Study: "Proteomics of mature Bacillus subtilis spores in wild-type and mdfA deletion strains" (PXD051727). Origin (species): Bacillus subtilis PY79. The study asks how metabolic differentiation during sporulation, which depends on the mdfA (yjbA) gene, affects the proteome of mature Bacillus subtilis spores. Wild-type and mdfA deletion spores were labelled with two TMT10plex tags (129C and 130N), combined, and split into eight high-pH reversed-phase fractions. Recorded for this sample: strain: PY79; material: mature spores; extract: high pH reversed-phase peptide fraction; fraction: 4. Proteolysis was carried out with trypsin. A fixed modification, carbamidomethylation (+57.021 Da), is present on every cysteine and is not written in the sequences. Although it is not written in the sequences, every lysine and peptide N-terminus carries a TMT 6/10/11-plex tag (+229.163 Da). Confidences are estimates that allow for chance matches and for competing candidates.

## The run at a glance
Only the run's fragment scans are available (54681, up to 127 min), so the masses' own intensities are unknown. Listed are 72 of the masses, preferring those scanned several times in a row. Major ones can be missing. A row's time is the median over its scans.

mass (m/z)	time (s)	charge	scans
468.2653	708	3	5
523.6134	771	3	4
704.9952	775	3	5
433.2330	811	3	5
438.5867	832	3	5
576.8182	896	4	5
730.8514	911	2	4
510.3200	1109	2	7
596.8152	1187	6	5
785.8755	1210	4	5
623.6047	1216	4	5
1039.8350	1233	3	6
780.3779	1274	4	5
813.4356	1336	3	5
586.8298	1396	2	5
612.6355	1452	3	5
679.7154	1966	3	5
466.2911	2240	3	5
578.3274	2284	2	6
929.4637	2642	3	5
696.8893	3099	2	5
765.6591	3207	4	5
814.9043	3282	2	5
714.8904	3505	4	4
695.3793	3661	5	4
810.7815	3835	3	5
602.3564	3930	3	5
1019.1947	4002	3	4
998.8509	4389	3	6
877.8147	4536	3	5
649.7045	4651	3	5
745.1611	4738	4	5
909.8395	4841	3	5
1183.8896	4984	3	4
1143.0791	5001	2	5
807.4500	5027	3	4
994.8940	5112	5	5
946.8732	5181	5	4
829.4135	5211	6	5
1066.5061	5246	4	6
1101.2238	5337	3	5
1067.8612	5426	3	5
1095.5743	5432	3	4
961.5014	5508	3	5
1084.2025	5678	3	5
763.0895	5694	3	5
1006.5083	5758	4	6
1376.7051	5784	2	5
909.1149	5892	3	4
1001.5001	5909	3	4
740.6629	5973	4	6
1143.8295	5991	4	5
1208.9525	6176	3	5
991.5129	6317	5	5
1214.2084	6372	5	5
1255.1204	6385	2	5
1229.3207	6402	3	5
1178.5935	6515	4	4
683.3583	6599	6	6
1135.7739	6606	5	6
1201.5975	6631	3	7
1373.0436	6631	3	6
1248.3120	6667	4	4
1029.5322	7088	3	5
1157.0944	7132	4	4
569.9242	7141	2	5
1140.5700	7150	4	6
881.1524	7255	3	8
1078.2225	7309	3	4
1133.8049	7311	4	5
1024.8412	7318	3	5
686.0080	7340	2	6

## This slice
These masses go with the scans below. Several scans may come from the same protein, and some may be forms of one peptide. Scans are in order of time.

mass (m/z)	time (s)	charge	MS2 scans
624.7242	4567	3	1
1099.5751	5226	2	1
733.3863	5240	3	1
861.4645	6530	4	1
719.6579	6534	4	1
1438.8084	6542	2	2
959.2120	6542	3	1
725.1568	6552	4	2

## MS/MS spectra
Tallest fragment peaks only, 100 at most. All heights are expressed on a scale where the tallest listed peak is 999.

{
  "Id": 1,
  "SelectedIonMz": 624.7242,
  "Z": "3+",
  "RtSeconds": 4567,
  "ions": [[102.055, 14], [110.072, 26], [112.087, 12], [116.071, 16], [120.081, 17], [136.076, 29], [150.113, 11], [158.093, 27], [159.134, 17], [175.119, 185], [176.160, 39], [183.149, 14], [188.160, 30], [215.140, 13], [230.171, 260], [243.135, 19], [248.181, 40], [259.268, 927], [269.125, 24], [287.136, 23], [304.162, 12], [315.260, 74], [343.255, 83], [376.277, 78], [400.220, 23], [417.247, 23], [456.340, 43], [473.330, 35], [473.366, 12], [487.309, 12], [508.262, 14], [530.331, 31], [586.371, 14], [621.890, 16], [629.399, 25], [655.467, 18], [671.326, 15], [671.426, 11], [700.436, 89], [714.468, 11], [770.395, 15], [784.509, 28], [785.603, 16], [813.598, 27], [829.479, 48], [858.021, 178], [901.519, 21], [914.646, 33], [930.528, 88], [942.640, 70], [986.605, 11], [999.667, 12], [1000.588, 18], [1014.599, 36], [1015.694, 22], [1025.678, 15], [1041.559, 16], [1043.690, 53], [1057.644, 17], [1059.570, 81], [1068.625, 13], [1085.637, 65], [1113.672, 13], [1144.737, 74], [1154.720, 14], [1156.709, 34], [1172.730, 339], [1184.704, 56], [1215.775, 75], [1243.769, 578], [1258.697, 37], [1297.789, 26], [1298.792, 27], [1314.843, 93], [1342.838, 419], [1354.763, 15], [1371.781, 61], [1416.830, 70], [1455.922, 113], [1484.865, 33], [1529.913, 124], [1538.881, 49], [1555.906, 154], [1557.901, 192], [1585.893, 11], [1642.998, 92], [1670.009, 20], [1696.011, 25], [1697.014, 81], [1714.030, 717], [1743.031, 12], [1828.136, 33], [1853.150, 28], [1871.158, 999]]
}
Candidate sequences: {"LLKETEAVILER": 0.99}
From: Putative competence-damage inducible protein (cinA, P46323)
Fragment annotation: y1 = 175.12, y2 = 304.16, y3 = 417.25, y4 = 530.33, y5 = 629.40, y6 = 700.44, y7 = 829.48, y8 = 930.53, y9 = 1059.57, y10 = 1416.83, y11 = 1529.91, b1 = 343.26, b2 = 456.34, b3 = 813.60, b4 = 942.64, b5 = 1043.69, b6 = 1172.73, b7 = 1243.77, b8 = 1342.84, b9 = 1455.92, y1-NH3 = 158.09, y2-NH3 = 287.14, y3-NH3 = 400.22, y9-H2O = 1041.56, b5-H2O = 1025.68, b6-H2O = 1154.72, a1 = 315.26, a3 = 785.60, a4 = 914.65, a5 = 1015.69, a6 = 1144.74, a7 = 1215.78, a8 = 1314.84, imm E = 102.06, imm R-NH3 = 112.09, whole tag = 230.17

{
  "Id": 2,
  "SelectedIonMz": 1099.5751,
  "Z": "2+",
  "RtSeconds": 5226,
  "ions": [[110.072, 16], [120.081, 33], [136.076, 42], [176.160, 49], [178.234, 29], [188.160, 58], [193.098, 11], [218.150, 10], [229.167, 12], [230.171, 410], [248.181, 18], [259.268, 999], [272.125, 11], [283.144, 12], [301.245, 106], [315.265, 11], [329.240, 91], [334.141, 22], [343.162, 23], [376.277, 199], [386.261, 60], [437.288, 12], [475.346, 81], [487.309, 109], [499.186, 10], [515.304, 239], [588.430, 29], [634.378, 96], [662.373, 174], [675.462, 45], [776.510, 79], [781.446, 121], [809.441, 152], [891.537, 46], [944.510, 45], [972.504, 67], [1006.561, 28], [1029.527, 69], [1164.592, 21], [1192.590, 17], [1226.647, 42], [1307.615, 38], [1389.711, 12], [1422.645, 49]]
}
Candidate sequences: {"VGEFFYGYDDTSLVK": 0.99}
From: Putative competence-damage inducible protein (cinA, P46323)
Fragment annotation: y1 = 376.28, y2 = 475.35, y3 = 588.43, y4 = 675.46, y5 = 776.51, y6 = 891.54, y7 = 1006.56, y9 = 1226.65, y10 = 1389.71, b1 = 329.24, b2 = 386.26, b3 = 515.30, b4 = 662.37, b5 = 809.44, b6 = 972.50, b7 = 1029.53, b8 = 1192.59, b9 = 1307.62, b10 = 1422.65, a1 = 301.25, a3 = 487.31, a4 = 634.38, a5 = 781.45, a6 = 944.51, a8 = 1164.59, internal GEF = 334.14, internal YGYD = 499.19, imm F = 120.08, imm Y = 136.08, whole tag = 230.17

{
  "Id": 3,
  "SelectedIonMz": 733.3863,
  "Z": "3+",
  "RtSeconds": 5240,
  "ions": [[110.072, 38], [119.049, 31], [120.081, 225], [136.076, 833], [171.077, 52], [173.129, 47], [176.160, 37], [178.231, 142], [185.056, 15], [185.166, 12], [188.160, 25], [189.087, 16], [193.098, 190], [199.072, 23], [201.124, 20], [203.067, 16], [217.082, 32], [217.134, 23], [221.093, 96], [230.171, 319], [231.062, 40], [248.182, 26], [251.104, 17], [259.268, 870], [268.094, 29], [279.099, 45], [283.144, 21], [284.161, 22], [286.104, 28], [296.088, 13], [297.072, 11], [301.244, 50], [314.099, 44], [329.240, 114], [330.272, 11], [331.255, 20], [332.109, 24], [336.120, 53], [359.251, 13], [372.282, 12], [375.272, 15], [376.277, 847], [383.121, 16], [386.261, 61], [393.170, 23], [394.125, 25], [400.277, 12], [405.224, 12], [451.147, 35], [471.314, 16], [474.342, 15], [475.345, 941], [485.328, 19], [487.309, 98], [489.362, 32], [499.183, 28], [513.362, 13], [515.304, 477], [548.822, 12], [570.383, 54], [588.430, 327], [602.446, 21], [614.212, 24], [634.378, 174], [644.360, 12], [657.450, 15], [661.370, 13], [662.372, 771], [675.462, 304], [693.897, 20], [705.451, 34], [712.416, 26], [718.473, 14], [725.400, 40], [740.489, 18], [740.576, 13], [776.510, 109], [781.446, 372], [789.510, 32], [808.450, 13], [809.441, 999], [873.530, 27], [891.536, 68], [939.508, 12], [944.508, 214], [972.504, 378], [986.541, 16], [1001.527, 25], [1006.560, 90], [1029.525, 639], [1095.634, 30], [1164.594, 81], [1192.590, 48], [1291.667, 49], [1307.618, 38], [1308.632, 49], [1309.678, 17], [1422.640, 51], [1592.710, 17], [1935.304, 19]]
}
The same neutral mass as scan 2, at another charge and at about the same time. Recurring here: scan 2's b10, y1, y2, y3, y4, y5, y6 and y7.
Candidate sequences: {"VGEFFYGYDDTSLVK": 0.99}
From: Putative competence-damage inducible protein (cinA, P46323)
Fragment annotation: y1 = 376.28, y2 = 475.35, y3 = 588.43, y4 = 675.46, y5 = 776.51, y6 = 891.54, y7 = 1006.56, b1 = 329.24, b2 = 386.26, b3 = 515.30, b4 = 662.37, b5 = 809.44, b6 = 972.50, b7 = 1029.53, b8 = 1192.59, b9 = 1307.62, b10 = 1422.64, y1-NH3 = 359.25, y4-H2O = 657.45, y6-H2O = 873.53, b4-H2O = 644.36, b12-H2O = 1592.71, a1 = 301.24, a3 = 487.31, a4 = 634.38, a5 = 781.45, a6 = 944.51, a7 = 1001.53, a8 = 1164.59, internal TS-H2O = 171.08, internal SL-CO = 173.13, internal TS = 189.09, internal YG-CO = 193.10, internal DT-H2O = 199.07, internal SL = 201.12, internal DD-CO = 203.07, internal DT = 217.08, internal YG = 221.09, internal DD = 231.06, internal YD-CO = 251.10, internal YD = 279.10, internal DDT-H2O = 314.10, internal DDT = 332.11, internal GYD = 336.12, internal YDD = 394.13, internal GYDD = 451.15, internal YGYD = 499.18, imm F = 120.08, imm Y = 136.08, whole tag = 230.17, b9 isotope = 1308.63

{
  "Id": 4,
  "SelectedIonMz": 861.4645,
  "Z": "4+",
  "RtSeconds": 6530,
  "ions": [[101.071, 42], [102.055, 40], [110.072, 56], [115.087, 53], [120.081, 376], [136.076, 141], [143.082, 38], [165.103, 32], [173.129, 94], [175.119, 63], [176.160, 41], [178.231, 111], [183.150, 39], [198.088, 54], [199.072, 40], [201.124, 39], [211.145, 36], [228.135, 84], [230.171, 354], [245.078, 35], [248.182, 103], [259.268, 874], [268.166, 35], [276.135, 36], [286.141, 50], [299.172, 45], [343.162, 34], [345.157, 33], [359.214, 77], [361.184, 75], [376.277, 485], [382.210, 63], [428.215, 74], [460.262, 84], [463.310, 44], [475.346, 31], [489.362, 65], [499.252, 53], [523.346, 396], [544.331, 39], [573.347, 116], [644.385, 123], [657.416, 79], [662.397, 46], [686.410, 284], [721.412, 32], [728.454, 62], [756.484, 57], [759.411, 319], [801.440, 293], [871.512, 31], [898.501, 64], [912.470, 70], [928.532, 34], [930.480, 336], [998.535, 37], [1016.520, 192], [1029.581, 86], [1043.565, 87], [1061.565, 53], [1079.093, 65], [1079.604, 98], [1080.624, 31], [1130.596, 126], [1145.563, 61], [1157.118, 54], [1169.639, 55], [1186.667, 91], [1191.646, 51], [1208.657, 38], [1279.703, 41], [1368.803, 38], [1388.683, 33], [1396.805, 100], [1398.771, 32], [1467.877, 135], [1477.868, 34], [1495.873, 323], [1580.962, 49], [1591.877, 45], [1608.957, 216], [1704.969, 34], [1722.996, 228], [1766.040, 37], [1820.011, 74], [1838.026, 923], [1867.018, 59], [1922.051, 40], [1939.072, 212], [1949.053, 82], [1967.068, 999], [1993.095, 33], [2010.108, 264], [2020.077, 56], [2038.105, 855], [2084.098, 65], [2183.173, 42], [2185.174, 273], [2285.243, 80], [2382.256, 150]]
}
Candidate sequences: {"ETIAN(deam)TLGRPLVLNDEAFQSIEDYFK": 0.99}
From: Putative competence-damage inducible protein (cinA, P46323)
Fragment annotation: y1 = 376.28, y2 = 523.35, y3 = 686.41, y4 = 801.44, y5 = 930.48, y6 = 1043.57, y7 = 1130.60, b1 = 359.21, b2 = 460.26, b3 = 573.35, b4 = 644.39, b5 = 759.41, b9 = 1186.67, b11 = 1396.81, b12 = 1495.87, b13 = 1608.96, b14 = 1723.00, b15 = 1838.03, b16 = 1967.07, b17 = 2038.11, b18 = 2185.17, b19++ = 1157.12, y5-H2O = 912.47, b9-NH3 = 1169.64, b12-H2O = 1477.87, b15-H2O = 1820.01, b16-H2O = 1949.05, b20-H2O = 2382.26, a11 = 1368.80, a12 = 1467.88, a13 = 1580.96, a16 = 1939.07, a17 = 2010.11, internal SI-CO = 173.13, internal PL-CO = 183.15, internal SI = 201.12, internal PL = 211.15, internal LN = 228.14, internal DE = 245.08, internal FQ = 276.14, internal LND = 343.16, imm Q = 101.07, imm E = 102.06, imm F = 120.08, imm Y = 136.08, whole tag = 230.17

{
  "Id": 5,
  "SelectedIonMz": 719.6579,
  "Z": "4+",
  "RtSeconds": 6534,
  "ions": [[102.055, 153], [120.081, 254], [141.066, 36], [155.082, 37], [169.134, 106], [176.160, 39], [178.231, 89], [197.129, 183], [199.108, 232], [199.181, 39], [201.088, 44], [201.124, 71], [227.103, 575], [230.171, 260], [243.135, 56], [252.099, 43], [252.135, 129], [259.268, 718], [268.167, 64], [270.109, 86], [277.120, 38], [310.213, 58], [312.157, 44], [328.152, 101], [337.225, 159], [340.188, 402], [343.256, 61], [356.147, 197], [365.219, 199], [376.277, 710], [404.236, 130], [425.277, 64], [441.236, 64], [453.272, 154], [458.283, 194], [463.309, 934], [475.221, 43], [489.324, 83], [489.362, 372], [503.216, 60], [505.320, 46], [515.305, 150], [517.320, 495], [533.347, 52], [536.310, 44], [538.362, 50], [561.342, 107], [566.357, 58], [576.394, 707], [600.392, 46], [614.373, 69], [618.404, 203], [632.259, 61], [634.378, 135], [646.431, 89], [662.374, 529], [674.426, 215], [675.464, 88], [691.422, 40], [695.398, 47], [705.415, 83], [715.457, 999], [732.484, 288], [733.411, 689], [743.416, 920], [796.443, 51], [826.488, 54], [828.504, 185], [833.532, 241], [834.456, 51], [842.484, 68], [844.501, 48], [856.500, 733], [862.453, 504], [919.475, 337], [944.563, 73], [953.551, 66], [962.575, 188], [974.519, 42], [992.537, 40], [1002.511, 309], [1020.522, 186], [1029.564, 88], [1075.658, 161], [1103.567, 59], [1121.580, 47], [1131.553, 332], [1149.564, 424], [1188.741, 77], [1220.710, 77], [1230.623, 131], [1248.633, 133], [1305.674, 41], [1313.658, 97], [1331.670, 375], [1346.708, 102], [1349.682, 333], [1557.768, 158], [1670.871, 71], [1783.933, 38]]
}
Candidate sequences: {"SSLPELPPGLPVIPEEFEPELK": 0.99}
From: Ribosomal RNA small subunit methyltransferase H (rsmH, Q07876)
Fragment annotation: y1 = 376.28, y2 = 489.36, y3 = 618.40, y4 = 715.46, y5 = 844.50, y9 = 1346.71, b2 = 404.24, b3 = 517.32, b4 = 614.37, b5 = 743.42, b6 = 856.50, b7 = 953.55, b10 = 1220.71, y3-H2O = 600.39, y5-H2O = 826.49, a3 = 489.32, a6 = 828.50, internal PPG = 252.14, internal PGL = 268.17, internal LPV = 310.21, internal LPE = 340.19, internal PEE = 356.15, internal LPPG = 365.22, internal LPEL = 453.27, internal PEEF = 503.22, internal PVIPE = 536.31, internal PPGLPV = 561.34, internal PEEFE = 632.26, imm E = 102.06, imm F = 120.08, whole tag = 230.17

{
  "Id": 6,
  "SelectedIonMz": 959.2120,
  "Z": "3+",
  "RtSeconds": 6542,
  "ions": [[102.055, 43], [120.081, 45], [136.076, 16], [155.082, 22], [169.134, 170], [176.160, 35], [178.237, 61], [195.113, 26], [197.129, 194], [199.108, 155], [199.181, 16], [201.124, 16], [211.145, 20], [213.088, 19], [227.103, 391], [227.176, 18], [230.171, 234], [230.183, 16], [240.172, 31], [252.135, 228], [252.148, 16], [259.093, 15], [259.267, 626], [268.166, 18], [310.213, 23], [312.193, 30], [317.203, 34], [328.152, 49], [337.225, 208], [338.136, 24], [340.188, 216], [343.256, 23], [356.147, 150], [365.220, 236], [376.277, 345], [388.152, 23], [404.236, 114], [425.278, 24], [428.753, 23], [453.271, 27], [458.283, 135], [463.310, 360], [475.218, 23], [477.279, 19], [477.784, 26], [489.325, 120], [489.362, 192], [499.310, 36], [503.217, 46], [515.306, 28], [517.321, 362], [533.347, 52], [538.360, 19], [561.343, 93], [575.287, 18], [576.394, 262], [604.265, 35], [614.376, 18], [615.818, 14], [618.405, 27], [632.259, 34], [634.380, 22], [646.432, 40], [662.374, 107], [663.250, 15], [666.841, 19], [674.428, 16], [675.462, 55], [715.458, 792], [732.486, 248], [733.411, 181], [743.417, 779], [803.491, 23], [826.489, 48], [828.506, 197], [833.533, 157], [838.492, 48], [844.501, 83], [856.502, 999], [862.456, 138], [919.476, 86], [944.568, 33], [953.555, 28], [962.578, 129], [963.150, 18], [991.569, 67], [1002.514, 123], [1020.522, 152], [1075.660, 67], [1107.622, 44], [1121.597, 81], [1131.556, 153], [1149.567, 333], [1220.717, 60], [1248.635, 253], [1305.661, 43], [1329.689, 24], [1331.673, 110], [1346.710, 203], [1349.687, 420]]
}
The same neutral mass as scan 5, in a different charge state and at about the same time. Shared peaks include that scan's b7, b10, y1, y2, y3, y4, y5 and y9.
Candidate sequences: {"SSLPELPPGLPVIPEEFEPELK": 0.99}
From: Ribosomal RNA small subunit methyltransferase H (rsmH, Q07876)
Fragment annotation: y1 = 376.28, y2 = 489.36, y3 = 618.41, y4 = 715.46, y5 = 844.50, y6 = 991.57, y9 = 1346.71, b1 = 317.20, b2 = 404.24, b3 = 517.32, b4 = 614.38, b5 = 743.42, b6 = 856.50, b7 = 953.56, b9 = 1107.62, b10 = 1220.72, y5-H2O = 826.49, y9-NH3 = 1329.69, b3-H2O = 499.31, b6-H2O = 838.49, a3 = 489.33, a6 = 828.51, internal PPG = 252.14, internal PGL = 268.17, internal LPV = 310.21, internal PEE-H2O = 338.14, internal LPE = 340.19, internal PEE = 356.15, internal LPPG = 365.22, internal LPEL = 453.27, internal PEEF = 503.22, internal PPGLPV = 561.34, internal PEEFE = 632.26, imm E = 102.06, imm F = 120.08, whole tag = 230.17

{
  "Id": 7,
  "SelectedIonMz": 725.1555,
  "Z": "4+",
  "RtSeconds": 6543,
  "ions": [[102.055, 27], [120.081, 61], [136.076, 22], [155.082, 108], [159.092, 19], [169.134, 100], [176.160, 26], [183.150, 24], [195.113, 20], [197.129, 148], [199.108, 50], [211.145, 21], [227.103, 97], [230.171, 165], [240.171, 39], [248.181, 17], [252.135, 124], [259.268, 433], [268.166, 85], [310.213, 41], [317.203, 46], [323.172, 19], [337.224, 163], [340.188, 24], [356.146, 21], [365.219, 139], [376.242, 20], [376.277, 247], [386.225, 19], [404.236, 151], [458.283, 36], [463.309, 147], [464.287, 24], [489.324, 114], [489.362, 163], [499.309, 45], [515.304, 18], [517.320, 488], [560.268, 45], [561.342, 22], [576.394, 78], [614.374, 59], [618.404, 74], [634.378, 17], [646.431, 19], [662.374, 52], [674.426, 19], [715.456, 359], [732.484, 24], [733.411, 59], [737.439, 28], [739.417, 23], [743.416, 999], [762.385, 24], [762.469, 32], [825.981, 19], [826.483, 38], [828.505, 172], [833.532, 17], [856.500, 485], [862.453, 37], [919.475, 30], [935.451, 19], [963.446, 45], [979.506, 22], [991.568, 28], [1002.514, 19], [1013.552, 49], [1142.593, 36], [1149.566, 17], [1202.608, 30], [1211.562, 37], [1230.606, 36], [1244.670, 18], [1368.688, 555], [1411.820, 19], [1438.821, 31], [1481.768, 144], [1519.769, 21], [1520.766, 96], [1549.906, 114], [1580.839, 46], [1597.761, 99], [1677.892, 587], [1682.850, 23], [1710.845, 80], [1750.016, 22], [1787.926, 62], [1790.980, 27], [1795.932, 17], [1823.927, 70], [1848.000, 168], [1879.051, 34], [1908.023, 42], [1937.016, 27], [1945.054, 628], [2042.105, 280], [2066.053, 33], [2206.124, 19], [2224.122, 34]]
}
Against scan 6, the neutral mass is about 21.98 Da heavier. Shared peaks include scan 6's b4, b5, b6, y1, y2, y3, y4 and y6. Shifted by that mass: scan 6's y9 to 1368.69.
Candidate sequences: {"SSLPELPPGLPVIPEEFEPELK with a sodium ion in place of a proton (+21.982 Da) (unlocalised)": 0.90}
From: Ribosomal RNA small subunit methyltransferase H (rsmH, Q07876)
Fragment annotation: y1 = 376.28, y2 = 489.36, y3 = 618.40, y4 = 715.46, y6 = 991.57, y7 = 1142.59, y9 = 1368.69, y10 = 1481.77, y11 = 1580.84, y12 = 1677.89, y13 = 1790.98, y14 = 1848.00, y15 = 1945.05, y16 = 2042.11, b1 = 317.20, b2 = 404.24, b3 = 517.32, b4 = 614.37, b5 = 743.42, b6 = 856.50, y5-H2O = 826.48, b2-H2O = 386.23, b3-H2O = 499.31, a2 = 376.24, a3 = 489.32, a6 = 828.51, internal PG = 155.08, internal PV-CO = 169.13, internal LP-CO = 183.15, internal PP = 195.11, internal PV = 197.13, internal PE-CO = 199.11, internal LP = 211.15, internal PE = 227.10, internal PPG = 252.14, internal PGL = 268.17, internal LPV = 310.21, internal LPE = 340.19, internal EPE = 356.15, internal LPPG = 365.22, internal PGLPV = 464.29, internal PPGLPV = 561.34, imm E = 102.06, imm F = 120.08, whole tag = 230.17

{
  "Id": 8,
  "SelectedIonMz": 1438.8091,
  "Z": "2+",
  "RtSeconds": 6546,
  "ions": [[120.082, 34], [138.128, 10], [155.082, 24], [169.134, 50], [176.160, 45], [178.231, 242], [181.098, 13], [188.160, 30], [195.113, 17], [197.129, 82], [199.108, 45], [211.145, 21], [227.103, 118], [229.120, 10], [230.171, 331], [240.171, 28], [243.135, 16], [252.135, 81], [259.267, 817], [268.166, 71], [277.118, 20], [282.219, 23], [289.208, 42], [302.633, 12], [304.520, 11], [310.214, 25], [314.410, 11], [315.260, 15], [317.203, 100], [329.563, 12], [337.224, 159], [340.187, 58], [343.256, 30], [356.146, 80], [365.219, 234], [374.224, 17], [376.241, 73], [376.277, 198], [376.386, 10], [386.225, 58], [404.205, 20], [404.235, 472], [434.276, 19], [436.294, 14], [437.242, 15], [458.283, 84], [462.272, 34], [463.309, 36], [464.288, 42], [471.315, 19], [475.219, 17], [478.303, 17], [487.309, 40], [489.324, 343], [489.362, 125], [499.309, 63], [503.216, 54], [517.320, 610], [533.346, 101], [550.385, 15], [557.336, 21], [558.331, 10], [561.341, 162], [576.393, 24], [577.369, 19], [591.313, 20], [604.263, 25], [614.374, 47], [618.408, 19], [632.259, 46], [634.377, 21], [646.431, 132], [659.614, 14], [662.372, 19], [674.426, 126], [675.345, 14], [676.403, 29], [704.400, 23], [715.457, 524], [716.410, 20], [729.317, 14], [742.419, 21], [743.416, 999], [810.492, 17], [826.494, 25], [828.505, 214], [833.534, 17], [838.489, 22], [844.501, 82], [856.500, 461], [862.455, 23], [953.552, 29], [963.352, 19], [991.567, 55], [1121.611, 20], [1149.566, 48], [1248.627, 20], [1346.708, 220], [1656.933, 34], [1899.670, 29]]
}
Candidate sequences: {"SSLPELPPGLPVIPEEFEPELK selected as M+1": 0.99}
From: Ribosomal RNA small subunit methyltransferase H (rsmH, Q07876)
Fragment annotation: y1 = 376.28, y2 = 489.36, y3 = 618.41, y4 = 715.46, y5 = 844.50, y6 = 991.57, y9 = 1346.71, b1 = 317.20, b2 = 404.24, b3 = 517.32, b4 = 614.37, b5 = 743.42, b6 = 856.50, b7 = 953.55, y5-H2O = 826.49, b2-H2O = 386.23, b3-H2O = 499.31, b6-H2O = 838.49, a1 = 289.21, a2 = 376.24, a3 = 489.32, a6 = 828.51, internal PG = 155.08, internal PV-CO = 169.13, internal PP = 195.11, internal PV = 197.13, internal PE-CO = 199.11, internal LP = 211.15, internal PE = 227.10, internal EL = 243.14, internal PPG = 252.14, internal PGL = 268.17, internal EF = 277.12, internal LPV = 310.21, internal LPE = 340.19, internal PEE = 356.15, internal LPPG = 365.22, internal PELP = 437.24, internal PPGLP = 462.27, internal PGLPV = 464.29, internal PEEF = 503.22, internal PPGLPV = 561.34, internal PGLPVI = 577.37, internal PELPPG = 591.31, internal PEEFE = 632.26, imm F = 120.08, whole tag = 230.17

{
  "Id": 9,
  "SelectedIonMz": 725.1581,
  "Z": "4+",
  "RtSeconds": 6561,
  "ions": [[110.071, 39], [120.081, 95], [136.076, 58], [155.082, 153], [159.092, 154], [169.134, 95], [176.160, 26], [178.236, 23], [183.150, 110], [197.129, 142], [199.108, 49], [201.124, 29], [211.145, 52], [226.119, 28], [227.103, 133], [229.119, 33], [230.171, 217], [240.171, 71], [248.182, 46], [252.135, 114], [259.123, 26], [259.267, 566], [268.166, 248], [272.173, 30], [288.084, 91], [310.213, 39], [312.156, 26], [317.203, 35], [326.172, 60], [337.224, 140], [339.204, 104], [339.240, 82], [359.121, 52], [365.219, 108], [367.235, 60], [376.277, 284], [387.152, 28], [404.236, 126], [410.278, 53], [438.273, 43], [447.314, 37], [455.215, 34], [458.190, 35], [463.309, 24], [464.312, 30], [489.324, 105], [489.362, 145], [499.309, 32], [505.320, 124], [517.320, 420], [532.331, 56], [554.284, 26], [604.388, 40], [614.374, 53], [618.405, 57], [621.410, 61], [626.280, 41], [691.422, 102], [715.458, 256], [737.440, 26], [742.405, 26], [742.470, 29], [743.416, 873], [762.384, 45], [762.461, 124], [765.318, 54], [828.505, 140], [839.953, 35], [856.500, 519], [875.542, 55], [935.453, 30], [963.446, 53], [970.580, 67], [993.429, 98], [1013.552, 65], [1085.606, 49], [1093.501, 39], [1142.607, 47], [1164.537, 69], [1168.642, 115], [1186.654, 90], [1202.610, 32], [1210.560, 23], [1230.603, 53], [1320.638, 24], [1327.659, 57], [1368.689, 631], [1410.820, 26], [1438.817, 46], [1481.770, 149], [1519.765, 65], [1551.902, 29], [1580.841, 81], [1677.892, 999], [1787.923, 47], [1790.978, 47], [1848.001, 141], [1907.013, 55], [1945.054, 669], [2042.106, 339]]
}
The same precursor as scan 7 and at about the same time. Shared peaks include that scan's y9, y10, y11, y12, y13, y14, y15 and y16.
Candidate sequences: {"SSLPELPPGLPVIPEEFEPELK + a sodium ion in place of a proton (+21.982 Da) (site open)": 0.90}
From: Ribosomal RNA small subunit methyltransferase H (rsmH, Q07876)
Fragment annotation: y1 = 376.28, y2 = 489.36, y3 = 618.41, y4 = 715.46, y9 = 1368.69, y10 = 1481.77, y11 = 1580.84, y12 = 1677.89, y13 = 1790.98, y14 = 1848.00, y15 = 1945.05, y16 = 2042.11, b1 = 317.20, b2 = 404.24, b3 = 517.32, b4 = 614.37, b5 = 743.42, b6 = 856.50, b3-H2O = 499.31, a3 = 489.32, a6 = 828.51, internal PG = 155.08, internal PV-CO = 169.13, internal LP-CO = 183.15, internal PV = 197.13, internal PE-CO = 199.11, internal SL = 201.12, internal LP = 211.15, internal PE = 227.10, internal PPG = 252.14, internal PGL = 268.17, internal LPV = 310.21, internal LPPG = 365.22, internal GLPV = 367.24, imm F = 120.08, whole tag = 230.17

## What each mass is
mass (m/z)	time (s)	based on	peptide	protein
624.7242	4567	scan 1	LLKETEAVILER	cinA
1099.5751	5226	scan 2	VGEFFYGYDDTSLVK	cinA
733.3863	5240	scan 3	VGEFFYGYDDTSLVK	cinA
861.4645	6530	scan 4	ETIAN(deam)TLGRPLVLNDEAFQSIEDYFK	cinA
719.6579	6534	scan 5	SSLPELPPGLPVIPEEFEPELK	rsmH
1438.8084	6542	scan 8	SSLPELPPGLPVIPEEFEPELK selected as M+1	rsmH
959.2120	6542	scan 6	SSLPELPPGLPVIPEEFEPELK	rsmH
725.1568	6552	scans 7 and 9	SSLPELPPGLPVIPEEFEPELK, carrying a sodium ion in place of a proton (+21.982 Da) at an undetermined site	rsmH

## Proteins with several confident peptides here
- Scans 1, 2, 3 and 4: 3 peptides of Putative competence-damage inducible protein (cinA, P46323). These scans cover residues 83-108 and 239-265 of its 416 residues.